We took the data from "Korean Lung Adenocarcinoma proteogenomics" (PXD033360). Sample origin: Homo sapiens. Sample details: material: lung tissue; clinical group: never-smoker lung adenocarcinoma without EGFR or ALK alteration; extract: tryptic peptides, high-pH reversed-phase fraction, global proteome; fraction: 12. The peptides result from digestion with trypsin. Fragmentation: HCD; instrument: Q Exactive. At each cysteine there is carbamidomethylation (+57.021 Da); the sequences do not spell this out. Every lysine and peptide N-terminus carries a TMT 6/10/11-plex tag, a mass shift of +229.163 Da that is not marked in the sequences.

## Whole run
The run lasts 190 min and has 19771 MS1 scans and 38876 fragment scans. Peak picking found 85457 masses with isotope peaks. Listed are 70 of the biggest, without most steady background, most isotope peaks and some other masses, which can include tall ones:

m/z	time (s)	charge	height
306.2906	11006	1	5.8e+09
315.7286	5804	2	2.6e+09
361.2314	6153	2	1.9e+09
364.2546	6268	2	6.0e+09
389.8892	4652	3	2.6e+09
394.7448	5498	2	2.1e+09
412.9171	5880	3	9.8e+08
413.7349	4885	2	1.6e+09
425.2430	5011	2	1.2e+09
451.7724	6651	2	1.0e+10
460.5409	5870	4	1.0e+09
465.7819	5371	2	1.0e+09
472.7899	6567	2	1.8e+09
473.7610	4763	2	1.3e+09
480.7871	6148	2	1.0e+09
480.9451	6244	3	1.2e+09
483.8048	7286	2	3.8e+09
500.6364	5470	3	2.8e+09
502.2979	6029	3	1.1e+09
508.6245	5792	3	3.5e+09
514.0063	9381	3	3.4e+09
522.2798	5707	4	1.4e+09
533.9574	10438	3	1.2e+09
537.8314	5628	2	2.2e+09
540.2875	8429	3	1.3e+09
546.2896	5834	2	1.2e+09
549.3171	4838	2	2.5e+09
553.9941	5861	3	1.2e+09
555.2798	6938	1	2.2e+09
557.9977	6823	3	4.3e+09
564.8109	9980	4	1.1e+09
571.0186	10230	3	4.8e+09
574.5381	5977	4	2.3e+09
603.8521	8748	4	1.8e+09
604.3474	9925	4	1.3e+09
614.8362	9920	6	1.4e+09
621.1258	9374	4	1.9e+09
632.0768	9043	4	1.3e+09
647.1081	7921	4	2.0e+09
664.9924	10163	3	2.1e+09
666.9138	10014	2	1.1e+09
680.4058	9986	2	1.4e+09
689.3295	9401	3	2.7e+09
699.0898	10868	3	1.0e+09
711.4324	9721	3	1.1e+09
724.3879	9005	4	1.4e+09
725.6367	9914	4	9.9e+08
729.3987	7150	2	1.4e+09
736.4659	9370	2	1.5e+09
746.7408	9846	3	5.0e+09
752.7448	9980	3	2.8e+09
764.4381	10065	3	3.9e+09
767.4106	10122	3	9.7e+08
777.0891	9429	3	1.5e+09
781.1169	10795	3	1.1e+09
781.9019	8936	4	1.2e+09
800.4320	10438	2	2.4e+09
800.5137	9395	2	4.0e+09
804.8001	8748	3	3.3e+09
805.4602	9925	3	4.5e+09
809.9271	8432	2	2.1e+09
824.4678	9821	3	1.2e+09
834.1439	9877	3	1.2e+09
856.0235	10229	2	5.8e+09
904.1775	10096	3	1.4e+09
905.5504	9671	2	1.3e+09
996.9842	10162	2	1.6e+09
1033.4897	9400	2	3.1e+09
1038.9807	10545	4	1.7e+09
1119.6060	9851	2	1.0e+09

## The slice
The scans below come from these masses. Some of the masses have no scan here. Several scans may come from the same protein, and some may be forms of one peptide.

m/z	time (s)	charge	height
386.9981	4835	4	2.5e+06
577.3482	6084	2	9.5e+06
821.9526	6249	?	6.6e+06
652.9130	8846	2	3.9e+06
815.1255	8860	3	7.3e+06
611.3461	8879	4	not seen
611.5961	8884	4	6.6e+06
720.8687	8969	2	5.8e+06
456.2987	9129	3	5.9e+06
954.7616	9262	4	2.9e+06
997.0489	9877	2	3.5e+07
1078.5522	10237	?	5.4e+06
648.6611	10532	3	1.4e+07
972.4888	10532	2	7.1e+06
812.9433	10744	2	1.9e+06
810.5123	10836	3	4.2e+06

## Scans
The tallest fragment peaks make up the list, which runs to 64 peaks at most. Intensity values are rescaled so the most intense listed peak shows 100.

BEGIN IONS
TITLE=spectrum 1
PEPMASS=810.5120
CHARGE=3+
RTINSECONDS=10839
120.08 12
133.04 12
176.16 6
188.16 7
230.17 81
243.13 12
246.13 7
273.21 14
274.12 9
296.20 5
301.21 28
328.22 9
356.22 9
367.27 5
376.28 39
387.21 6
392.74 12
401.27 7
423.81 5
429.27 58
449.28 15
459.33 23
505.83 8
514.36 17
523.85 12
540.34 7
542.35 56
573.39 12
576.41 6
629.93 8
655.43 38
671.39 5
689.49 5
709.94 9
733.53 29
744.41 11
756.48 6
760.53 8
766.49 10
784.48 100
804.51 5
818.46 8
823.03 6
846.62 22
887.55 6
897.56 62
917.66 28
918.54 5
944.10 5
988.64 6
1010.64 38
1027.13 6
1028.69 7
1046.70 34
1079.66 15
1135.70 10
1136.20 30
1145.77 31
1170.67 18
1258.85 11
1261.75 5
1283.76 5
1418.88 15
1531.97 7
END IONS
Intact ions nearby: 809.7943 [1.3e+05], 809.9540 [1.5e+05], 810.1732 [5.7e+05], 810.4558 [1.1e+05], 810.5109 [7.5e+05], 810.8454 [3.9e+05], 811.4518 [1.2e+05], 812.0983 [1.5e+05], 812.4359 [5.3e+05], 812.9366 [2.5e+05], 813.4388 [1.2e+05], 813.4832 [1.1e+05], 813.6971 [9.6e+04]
Peak identities:
133.04,C(cam) immonium
230.17,cleaved tag
243.13,int IE
246.13,int LC-28
273.21,a1
274.12,int LC
301.21,b1
356.22,int IIE
367.27,y2(2+)
376.28,y1
387.21,int LLC
401.27,a2
423.81,y3(2+)
429.27,b2
459.33,y4(2+)
514.36,a3
523.85,y5(2+)
542.35,b3
573.39,y6(2+)
629.93,y7(2+)
655.43,b4
709.94,y8(2+)
733.53,y2
756.48,a5
766.49,y9(2+)
784.48,b5
804.51,parent-17(3+)
823.03,y10(2+)
846.62,y3
887.55,y11(2+)
897.56,b6
917.66,y4
944.10,y12(2+)
1010.64,b7
1027.13,b14(2+)
1028.69,y5-18
1046.70,y5
1145.77,y6
1170.67,b8
1258.85,y7
1283.76,b9
1418.88,y8
1531.97,y9
Peptide call: AQIIELLCIVEALKK selected as M+1 - confident

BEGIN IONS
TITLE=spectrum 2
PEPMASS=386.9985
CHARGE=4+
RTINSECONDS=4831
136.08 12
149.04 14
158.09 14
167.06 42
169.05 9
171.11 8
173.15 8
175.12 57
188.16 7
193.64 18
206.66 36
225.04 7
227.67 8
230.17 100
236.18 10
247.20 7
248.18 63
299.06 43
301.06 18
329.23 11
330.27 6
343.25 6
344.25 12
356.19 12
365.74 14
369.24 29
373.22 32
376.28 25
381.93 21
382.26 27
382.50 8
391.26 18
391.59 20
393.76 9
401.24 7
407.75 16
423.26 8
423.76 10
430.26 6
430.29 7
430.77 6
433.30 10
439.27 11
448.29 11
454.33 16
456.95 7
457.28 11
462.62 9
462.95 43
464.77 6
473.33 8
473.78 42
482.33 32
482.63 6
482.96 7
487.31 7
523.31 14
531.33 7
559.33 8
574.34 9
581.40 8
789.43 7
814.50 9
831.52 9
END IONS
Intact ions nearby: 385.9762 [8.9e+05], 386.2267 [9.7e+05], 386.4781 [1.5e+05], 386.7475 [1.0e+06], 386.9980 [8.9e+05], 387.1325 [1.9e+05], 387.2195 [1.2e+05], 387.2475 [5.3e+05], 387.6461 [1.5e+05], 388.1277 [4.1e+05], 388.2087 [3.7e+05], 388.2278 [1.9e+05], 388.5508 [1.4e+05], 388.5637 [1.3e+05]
Peak identities:
158.09,y1-17
175.12,y1
193.64,b1(2+)
230.17,cleaved tag
356.19,y3-17
365.74,y4(2+)
373.22,y3
391.26,b6(3+)
391.59,b6(3+) isotope
407.75,b5(2+)
430.26,y5(2+)
430.77,y5(2+) isotope
464.77,y6-18(2+)
473.78,y6(2+)
482.33,b2-17
523.31,y7(2+)
574.34,int SEK
581.40,b3-17
814.50,b5
Peptide call: RIVSEKPTR selected as M+1 - confident

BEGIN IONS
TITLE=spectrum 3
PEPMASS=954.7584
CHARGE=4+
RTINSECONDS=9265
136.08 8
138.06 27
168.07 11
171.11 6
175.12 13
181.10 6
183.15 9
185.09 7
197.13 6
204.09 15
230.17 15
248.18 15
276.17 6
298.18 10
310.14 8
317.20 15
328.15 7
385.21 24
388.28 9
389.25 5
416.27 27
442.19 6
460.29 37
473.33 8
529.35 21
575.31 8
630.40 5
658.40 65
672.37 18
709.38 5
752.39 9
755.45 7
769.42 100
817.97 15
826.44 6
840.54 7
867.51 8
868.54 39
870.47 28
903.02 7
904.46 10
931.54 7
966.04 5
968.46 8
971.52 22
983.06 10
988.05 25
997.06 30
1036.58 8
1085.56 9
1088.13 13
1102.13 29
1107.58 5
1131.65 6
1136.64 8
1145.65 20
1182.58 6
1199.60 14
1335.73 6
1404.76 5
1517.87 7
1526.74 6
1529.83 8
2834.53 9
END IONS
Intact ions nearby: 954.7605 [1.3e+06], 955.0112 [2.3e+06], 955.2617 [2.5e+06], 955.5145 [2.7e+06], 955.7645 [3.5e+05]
Peak identities:
171.11,int VA
175.12,y1
185.09,int SP
197.13,int PV
230.17,cleaved tag
276.17,y2
298.18,int PVT
310.14,int PPD
317.20,b1
328.15,int PTE
385.21,y7(2+)
388.28,a2
389.25,y3
416.27,b2
442.19,int PTEN
460.29,y4
529.35,b3
575.31,y5
630.40,a4
658.40,b4
672.37,y6
752.39,y7-17
755.45,b5
769.42,y7
817.97,b13(2+)
840.54,a6
867.51,b14(2+)
868.54,b6
870.47,y8
903.02,b15(2+)
971.52,y9
988.05,b17-18(2+)
997.06,b17(2+)
1036.58,b18-18(2+)
1085.56,y10
1102.13,b19(2+)
1136.64,b20-18(2+)
1145.65,b20(2+)
1182.58,y11-17
1199.60,y11
1526.74,y14
Peptide call: SVIEPLPVTPTRDVATSPISPTENNTTPPDALTR - confident

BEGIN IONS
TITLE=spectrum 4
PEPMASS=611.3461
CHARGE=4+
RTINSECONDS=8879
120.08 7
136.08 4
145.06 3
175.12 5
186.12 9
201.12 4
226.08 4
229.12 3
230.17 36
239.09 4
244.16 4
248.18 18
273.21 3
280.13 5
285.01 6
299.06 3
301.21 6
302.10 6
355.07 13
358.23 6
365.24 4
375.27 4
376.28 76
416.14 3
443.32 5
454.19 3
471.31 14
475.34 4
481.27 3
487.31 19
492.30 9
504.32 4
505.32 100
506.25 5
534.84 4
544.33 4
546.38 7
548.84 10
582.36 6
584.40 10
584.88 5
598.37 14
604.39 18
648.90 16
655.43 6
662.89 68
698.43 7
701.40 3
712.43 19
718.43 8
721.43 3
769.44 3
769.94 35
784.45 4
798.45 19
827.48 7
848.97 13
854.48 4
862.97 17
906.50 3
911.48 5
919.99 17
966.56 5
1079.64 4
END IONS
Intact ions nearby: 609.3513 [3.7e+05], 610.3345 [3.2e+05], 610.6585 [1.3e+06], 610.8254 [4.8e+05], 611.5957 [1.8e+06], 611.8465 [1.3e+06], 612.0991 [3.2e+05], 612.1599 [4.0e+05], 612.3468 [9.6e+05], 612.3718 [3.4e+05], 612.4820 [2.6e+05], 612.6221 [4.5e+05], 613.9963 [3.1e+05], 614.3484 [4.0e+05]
Peak identities:
201.12,int VE-28
229.12,int VE
230.17,cleaved tag
244.16,y2-18(2+)
273.21,a1
301.21,b1
302.10,int N(deam)GE
358.23,b2
376.28,y1
416.14,int N(deam)GEN
443.32,a3
471.31,b3
487.31,y2-18
492.30,b8(2+)
505.32,y2
548.84,b9(2+)
598.37,b10(2+)
604.39,y3
655.43,b5
662.89,b11(2+)
701.40,y4-17
712.43,b12(2+)
718.43,y4
769.94,b13(2+)
798.45,b14(2+)
827.48,b7
862.97,b15(2+)
911.48,b16-17(2+)
919.99,b16(2+)
966.56,b8-17
1079.64,b9-17
Peptide call: AGLLAGDRLVEVN(deam)GENVEK - confident

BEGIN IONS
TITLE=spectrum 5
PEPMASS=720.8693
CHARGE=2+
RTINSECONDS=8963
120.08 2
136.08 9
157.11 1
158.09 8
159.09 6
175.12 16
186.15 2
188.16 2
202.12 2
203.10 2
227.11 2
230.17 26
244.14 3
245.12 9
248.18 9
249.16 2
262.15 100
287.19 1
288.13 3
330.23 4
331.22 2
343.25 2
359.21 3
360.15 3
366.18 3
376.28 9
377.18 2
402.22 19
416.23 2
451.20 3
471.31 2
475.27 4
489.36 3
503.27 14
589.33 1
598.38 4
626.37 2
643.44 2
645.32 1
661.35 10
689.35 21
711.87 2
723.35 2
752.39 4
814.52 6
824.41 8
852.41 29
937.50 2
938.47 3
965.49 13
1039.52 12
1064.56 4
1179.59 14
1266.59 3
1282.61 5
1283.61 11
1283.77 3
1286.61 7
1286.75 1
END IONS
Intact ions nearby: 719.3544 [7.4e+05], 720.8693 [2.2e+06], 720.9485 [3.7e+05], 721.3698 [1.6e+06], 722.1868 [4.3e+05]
Peak identities:
136.08,Y immonium
157.11,y1-18
158.09,y1-17
159.09,W immonium
175.12,y1
230.17,cleaved tag
244.14,y2-18
245.12,y2-17
262.15,y2
287.19,b1
288.13,int TW
360.15,y3-17
377.18,y3
402.22,b2
451.20,int TWY
475.27,a3
503.27,b3
589.33,y5
661.35,a4
689.35,b4
711.87,parent-18(2+)
752.39,y6
824.41,a5
852.41,b5
937.50,a6
938.47,y7
965.49,b6
1039.52,y8
1064.56,b7
1179.59,b8
Peptide call: GDTWYLVDSR - confident

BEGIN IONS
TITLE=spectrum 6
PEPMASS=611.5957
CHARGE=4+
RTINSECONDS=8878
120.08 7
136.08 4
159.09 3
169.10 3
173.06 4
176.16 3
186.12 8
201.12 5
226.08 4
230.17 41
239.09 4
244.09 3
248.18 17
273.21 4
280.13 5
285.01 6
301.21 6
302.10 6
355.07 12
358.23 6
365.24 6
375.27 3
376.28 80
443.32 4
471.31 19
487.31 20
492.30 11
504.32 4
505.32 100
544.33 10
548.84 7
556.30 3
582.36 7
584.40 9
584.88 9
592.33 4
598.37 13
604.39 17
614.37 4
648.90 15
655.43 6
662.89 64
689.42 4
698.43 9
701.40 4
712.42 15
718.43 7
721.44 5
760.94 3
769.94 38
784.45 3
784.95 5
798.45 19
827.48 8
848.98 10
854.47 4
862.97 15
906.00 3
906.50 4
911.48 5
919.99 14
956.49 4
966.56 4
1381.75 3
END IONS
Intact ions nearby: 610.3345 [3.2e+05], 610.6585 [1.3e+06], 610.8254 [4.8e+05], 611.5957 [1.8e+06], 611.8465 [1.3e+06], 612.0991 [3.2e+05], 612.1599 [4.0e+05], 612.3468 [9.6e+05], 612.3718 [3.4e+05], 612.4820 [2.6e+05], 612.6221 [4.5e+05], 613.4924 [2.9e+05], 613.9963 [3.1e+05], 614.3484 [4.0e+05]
Peak identities:
173.06,int GD
226.08,int EN-18
230.17,cleaved tag
244.09,int EN
273.21,a1
301.21,b1
302.10,int N(deam)GE
358.23,b2
376.28,y1
443.32,a3
471.31,b3
487.31,y2-18
492.30,b8(2+)
505.32,y2
548.84,b9(2+)
584.40,b4
598.37,b10(2+)
604.39,y3
655.43,b5
662.89,b11(2+)
701.40,y4-17
712.42,b12(2+)
718.43,y4
760.94,b13-18(2+)
769.94,b13(2+)
798.45,b14(2+)
827.48,b7
862.97,b15(2+)
911.48,b16-17(2+)
919.99,b16(2+)
966.56,b8-17
Peptide call: AGLLAGDRLVEVN(deam)GENVEK selected as M+1 - probable

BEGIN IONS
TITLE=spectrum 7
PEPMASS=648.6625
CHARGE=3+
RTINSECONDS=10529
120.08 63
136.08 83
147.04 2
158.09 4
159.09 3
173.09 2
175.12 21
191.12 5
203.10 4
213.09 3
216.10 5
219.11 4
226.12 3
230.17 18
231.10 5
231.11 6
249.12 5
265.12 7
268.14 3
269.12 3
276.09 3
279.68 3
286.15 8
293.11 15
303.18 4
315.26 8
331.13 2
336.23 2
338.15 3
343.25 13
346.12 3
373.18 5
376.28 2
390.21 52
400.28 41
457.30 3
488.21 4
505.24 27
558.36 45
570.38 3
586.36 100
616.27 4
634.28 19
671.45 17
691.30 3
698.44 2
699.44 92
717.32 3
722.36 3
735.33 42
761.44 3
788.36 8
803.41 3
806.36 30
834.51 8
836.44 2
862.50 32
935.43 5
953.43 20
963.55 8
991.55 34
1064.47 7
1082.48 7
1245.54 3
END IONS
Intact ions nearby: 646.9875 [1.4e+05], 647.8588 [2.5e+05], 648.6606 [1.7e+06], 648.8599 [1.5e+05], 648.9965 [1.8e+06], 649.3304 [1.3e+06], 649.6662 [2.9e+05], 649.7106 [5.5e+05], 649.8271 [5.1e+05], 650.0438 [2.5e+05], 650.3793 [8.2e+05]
Peak identities:
120.08,F immonium
136.08,Y immonium
158.09,y1-17
159.09,W immonium
173.09,int AT
175.12,y1
191.12,int FA-28
203.10,int TE-28
213.09,int TE-18
216.10,int SQ
219.11,int FA
230.17,cleaved tag
231.10,int TE
265.12,int YE-28
286.15,y2-17
293.11,int YE
303.18,y2
315.26,a1
331.13,int DSQ
343.25,b1
346.12,int TED
373.18,y3-17
390.21,y3
400.28,b2
488.21,y4-17
505.24,y4
558.36,a3
586.36,b3
616.27,y5-18
634.28,y5
671.45,a4
699.44,b4
717.32,y6-18
735.33,y6
788.36,y7-18
806.36,y7
834.51,a5
862.50,b5
935.43,y8-18
953.43,y8
963.55,a6
991.55,b6
1064.47,y9-18
1082.48,y9
1245.54,y10
Peptide call: LGWIYEFATEDSQR - confident

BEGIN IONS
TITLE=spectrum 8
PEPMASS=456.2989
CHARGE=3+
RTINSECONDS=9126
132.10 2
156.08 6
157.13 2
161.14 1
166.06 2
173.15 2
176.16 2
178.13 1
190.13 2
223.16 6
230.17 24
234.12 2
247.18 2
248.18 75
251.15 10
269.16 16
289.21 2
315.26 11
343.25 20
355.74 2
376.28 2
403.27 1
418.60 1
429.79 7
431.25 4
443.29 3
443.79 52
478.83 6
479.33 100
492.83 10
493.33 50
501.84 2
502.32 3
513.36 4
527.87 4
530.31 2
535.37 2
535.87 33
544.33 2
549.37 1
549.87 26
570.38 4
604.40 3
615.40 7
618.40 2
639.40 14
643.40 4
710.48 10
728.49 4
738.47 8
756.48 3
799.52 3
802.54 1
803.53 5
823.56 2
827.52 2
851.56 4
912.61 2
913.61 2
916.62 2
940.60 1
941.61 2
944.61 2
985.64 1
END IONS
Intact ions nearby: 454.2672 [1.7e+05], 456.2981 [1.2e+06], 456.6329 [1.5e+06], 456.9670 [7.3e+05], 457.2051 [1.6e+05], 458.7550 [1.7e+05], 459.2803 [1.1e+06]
Peak identities:
132.10,y1
230.17,cleaved tag
251.15,y2-18
269.16,y2
315.26,a1
343.25,b1
493.33,b6(2+)
530.31,int LRLM(ox)
549.87,b7(2+)
618.40,b8(2+)
985.64,b6
Peptide call: ILRLM(ox)LLHI - probable

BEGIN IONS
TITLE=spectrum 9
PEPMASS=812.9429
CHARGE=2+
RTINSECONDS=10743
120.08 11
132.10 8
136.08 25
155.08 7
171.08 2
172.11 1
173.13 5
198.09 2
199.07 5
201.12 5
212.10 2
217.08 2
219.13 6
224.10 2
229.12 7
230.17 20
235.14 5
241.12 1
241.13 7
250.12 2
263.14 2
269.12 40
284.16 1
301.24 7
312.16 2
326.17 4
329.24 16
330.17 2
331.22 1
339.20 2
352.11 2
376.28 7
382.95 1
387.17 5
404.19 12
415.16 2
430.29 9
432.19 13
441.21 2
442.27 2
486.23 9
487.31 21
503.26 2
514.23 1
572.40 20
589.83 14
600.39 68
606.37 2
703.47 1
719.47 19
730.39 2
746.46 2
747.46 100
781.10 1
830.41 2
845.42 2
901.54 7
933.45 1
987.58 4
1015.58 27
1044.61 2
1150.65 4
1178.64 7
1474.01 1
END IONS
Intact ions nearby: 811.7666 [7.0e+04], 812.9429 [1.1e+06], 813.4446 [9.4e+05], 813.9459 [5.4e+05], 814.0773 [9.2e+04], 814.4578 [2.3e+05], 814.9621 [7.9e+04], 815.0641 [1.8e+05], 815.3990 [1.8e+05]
Peak identities:
120.08,F immonium
132.10,y1
136.08,Y immonium
155.08,int PG
199.07,int ES-18
201.12,y2-18
217.08,int ES
219.13,y2
229.12,int VE
230.17,cleaved tag
235.14,int YV-28
263.14,int YV
269.12,int PGN
301.24,a1
329.24,b1
330.17,y3-18
430.29,b2
432.19,int PGNY
487.31,b3
572.40,a4
600.39,b4
719.47,a5
747.46,b5
901.54,b7
987.58,a8
1015.58,b8
1150.65,a9
1178.64,b9
Peptide call: VTGLFPGNYVESI - confident

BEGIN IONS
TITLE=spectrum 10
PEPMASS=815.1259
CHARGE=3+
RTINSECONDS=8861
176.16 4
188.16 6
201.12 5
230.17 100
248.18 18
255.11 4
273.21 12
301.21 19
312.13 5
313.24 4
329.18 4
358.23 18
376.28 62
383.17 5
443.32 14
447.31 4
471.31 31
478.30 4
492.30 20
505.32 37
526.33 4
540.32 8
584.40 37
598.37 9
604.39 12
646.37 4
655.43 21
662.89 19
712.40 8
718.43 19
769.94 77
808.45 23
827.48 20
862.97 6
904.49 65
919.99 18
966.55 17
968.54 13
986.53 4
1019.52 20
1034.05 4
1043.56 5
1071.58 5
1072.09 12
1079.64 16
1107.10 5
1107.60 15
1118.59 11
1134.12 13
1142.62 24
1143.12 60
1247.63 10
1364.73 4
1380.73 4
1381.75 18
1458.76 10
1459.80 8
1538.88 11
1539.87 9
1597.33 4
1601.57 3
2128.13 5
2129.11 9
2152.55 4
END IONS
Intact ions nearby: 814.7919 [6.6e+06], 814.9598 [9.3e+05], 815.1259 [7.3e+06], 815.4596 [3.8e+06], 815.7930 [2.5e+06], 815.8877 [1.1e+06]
Peak identities:
230.17,cleaved tag
273.21,a1
301.21,b1
358.23,b2
376.28,y1
443.32,a3
471.31,b3
492.30,b8(2+)
505.32,y2
540.32,b9-17(2+)
584.40,b4
598.37,b10(2+)
604.39,y3
655.43,b5
662.89,b11(2+)
718.43,y4
769.94,b13(2+)
808.45,y12(2+)
827.48,b7
862.97,b15(2+)
904.49,y6
919.99,b16(2+)
966.55,b8-17
986.53,y16(2+)
1019.52,y7
1034.05,b18(2+)
1071.58,y18(2+)
1072.09,y18(2+) isotope
1079.64,b9-17
1118.59,y8
1247.63,y9
1538.88,b13
Peptide call: AGLLAGDRLVEVN(deam)GENVEK selected as M+1 - probable

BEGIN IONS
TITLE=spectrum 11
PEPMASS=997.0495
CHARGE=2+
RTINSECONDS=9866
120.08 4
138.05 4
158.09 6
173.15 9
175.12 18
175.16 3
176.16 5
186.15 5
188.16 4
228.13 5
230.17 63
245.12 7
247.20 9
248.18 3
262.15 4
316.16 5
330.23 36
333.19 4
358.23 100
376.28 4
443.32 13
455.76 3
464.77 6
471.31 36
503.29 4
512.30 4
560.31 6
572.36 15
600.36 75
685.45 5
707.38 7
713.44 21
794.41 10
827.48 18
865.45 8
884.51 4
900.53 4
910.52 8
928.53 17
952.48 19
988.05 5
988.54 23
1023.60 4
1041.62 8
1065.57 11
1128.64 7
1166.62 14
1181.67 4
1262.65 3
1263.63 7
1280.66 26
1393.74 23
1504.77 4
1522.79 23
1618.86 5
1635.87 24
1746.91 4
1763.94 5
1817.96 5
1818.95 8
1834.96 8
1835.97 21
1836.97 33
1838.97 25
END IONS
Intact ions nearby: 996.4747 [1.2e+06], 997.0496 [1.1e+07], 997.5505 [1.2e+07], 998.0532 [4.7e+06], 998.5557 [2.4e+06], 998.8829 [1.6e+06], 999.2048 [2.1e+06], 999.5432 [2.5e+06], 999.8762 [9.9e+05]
Peak identities:
120.08,F immonium
158.09,y1-17
175.12,y1
228.13,int IN
230.17,cleaved tag
245.12,y2-17
262.15,y2
316.16,y3-17
330.23,a1
333.19,y3
358.23,b1
443.32,a2
471.31,b2
503.29,y5
560.31,y6
572.36,a3
600.36,b3
685.45,a4
707.38,y7
713.44,b4
794.41,y8
827.48,b5
865.45,y9
900.53,a6
910.52,b6-18
928.53,b6
952.48,y10
988.05,parent-18(2+)
988.54,parent-17(2+)
1023.60,b7-18
1041.62,b7
1065.57,y11
1128.64,b8
1166.62,y12
1181.67,b9-18
1262.65,y13-18
1263.63,y13-17
1280.66,y13
1393.74,y14
1504.77,y15-18
1522.79,y15
1635.87,y16
Peptide call: QIEINTISASFGGLASR - confident

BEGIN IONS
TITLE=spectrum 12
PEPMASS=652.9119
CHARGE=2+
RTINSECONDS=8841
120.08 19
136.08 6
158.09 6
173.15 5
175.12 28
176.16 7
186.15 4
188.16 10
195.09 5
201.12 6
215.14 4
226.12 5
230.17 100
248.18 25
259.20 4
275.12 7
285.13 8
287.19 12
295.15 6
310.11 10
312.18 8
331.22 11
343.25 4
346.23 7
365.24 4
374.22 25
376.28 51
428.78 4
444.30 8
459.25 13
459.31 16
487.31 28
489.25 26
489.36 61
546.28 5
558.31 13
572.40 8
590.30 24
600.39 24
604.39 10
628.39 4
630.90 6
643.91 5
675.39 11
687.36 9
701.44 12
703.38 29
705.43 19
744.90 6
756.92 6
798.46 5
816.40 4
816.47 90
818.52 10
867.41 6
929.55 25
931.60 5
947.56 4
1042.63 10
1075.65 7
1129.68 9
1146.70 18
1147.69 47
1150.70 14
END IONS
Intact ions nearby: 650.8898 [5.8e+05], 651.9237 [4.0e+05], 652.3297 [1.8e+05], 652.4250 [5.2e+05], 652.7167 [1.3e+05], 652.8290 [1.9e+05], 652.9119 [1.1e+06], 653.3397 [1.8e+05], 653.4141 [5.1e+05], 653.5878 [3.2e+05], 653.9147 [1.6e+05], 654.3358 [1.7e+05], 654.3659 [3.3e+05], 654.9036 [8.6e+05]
Peak identities:
201.12,int SL
215.14,int LT
230.17,cleaved tag
259.20,a1
287.19,b1
346.23,a2
374.22,b2
376.28,y1
459.31,a3
487.31,b3
489.36,y2
572.40,a4
600.39,b4
604.39,y3
643.91,parent-18(2+)
701.44,b5
705.43,y4
798.46,b6-18
816.47,b6
818.52,y5
929.55,b7
931.60,y6
Peptide call: GSLLTDIK - confident
Probable second peptide in the scan: SGDTLLLLHHGDFSAEEVFHR, charge 4, m/z 653.09; its peaks: y1 175.12, y2 312.18, y3 459.25, b3 489.25, y4 558.31, b4 590.30, y5 687.36, b5 703.38, y6 816.40, b8 1042.63

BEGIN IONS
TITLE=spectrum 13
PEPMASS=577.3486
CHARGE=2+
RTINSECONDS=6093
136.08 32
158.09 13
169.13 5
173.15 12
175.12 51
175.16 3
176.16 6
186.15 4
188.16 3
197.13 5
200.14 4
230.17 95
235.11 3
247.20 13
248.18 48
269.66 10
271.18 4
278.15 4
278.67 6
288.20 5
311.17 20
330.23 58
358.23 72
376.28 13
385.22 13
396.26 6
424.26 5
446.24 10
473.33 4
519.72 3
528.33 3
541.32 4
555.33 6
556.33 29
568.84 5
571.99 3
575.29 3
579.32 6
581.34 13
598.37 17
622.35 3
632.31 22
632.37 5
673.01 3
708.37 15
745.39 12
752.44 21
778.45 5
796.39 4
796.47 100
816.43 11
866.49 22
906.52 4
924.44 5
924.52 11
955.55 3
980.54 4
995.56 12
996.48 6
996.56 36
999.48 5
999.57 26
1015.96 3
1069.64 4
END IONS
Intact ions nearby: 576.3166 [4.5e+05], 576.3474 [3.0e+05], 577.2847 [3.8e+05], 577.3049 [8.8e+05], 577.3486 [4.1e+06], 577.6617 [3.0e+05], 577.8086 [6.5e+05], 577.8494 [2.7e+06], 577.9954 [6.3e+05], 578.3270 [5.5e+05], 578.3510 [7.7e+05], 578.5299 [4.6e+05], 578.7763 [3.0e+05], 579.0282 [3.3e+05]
Peak identities:
158.09,y1-17
169.13,int PV-28
175.12,y1
197.13,int PV
230.17,cleaved tag
271.18,y2-17
288.20,y2
311.17,int PVN
330.23,a1
358.23,b1
385.22,y3-17
424.26,int PVNI
528.33,a3
556.33,b3
568.84,parent-17(2+)
581.34,y5-17
598.37,y5
622.35,int PTPVNI
778.45,y7-18
796.47,y7
866.49,b6
Peptide call: QPTPVNIR - probable
Probable second peptide in the scan: TDEGIAYR, charge 2, m/z 577.31; its peaks: b2 446.24, b3 575.29, y5 579.32, b4 632.31, y6 708.37, b5 745.39, b6 816.43

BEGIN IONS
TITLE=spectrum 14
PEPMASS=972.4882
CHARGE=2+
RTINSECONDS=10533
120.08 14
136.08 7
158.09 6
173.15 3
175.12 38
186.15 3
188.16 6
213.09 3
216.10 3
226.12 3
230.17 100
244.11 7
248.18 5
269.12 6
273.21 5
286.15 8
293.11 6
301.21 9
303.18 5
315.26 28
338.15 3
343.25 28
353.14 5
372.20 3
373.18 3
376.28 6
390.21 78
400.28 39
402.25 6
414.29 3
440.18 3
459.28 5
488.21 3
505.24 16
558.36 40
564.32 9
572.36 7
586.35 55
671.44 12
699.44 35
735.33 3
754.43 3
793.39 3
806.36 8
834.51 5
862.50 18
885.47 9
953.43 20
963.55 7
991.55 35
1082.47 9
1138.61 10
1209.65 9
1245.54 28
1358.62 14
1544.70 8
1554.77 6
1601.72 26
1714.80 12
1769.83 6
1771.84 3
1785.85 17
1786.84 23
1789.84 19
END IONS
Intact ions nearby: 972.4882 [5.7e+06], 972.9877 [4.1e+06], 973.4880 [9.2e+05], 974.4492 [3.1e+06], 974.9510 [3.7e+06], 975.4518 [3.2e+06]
Same neutral mass as scan 7, at another charge and at about the same time. Shared peaks include scan 7's y2, y3, y4, y6, y7, y8, y9 and y10.
Peak identities:
120.08,F immonium
136.08,Y immonium
158.09,y1-17
175.12,y1
216.10,int SQ
230.17,cleaved tag
244.11,int GW
286.15,y2-17
293.11,int YE
303.18,y2
315.26,a1
343.25,b1
372.20,y3-18
373.18,y3-17
390.21,y3
400.28,b2
440.18,int YEF
488.21,y4-17
505.24,y4
558.36,a3
586.35,b3
671.44,a4
699.44,b4
735.33,y6
806.36,y7
834.51,a5
862.50,b5
953.43,y8
963.55,a6
991.55,b6
1082.47,y9
1138.61,b7
1209.65,b8
1245.54,y10
1358.62,y11
1544.70,y12
1554.77,b11
1601.72,y13
Peptide call: LGWIYEFATEDSQR - confident

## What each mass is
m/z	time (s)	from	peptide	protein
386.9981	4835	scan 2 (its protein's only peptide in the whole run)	RIVSEKPTR selected as M+1	CCDC9B (rests on one peptide)
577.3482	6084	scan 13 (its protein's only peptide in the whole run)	QPTPVNIR	CHTOP (rests on one peptide)
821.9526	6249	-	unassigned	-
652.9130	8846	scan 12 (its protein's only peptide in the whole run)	GSLLTDIK	SHROOM3 (rests on one peptide)
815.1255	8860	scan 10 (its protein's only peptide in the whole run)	AGLLAGDRLVEVN(deam)GENVEK selected as M+1	NHERF1 (rests on one peptide)
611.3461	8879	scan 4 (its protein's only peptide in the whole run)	AGLLAGDRLVEVN(deam)GENVEK	NHERF1 (rests on one peptide)
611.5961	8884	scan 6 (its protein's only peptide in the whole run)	AGLLAGDRLVEVN(deam)GENVEK selected as M+1	NHERF1 (rests on one peptide)
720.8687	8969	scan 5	GDTWYLVDSR	USP15
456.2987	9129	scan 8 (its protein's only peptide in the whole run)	ILRLM(ox)LLHI	AGPAT1 (rests on one peptide)
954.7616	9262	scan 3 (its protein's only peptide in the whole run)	SVIEPLPVTPTRDVATSPISPTENNTTPPDALTR	PAK1 (rests on one peptide)
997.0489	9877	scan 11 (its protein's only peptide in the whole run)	QIEINTISASFGGLASR	GSS (rests on one peptide)
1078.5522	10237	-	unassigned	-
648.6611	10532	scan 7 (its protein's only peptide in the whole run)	LGWIYEFATEDSQR	YPEL5 (rests on one peptide)
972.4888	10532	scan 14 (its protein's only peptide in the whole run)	LGWIYEFATEDSQR	YPEL5 (rests on one peptide)
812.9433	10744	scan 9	VTGLFPGNYVESI	ABI1 (or a close relative)
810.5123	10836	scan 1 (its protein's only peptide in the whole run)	AQIIELLCIVEALKK selected as M+1	CD2AP (rests on one peptide)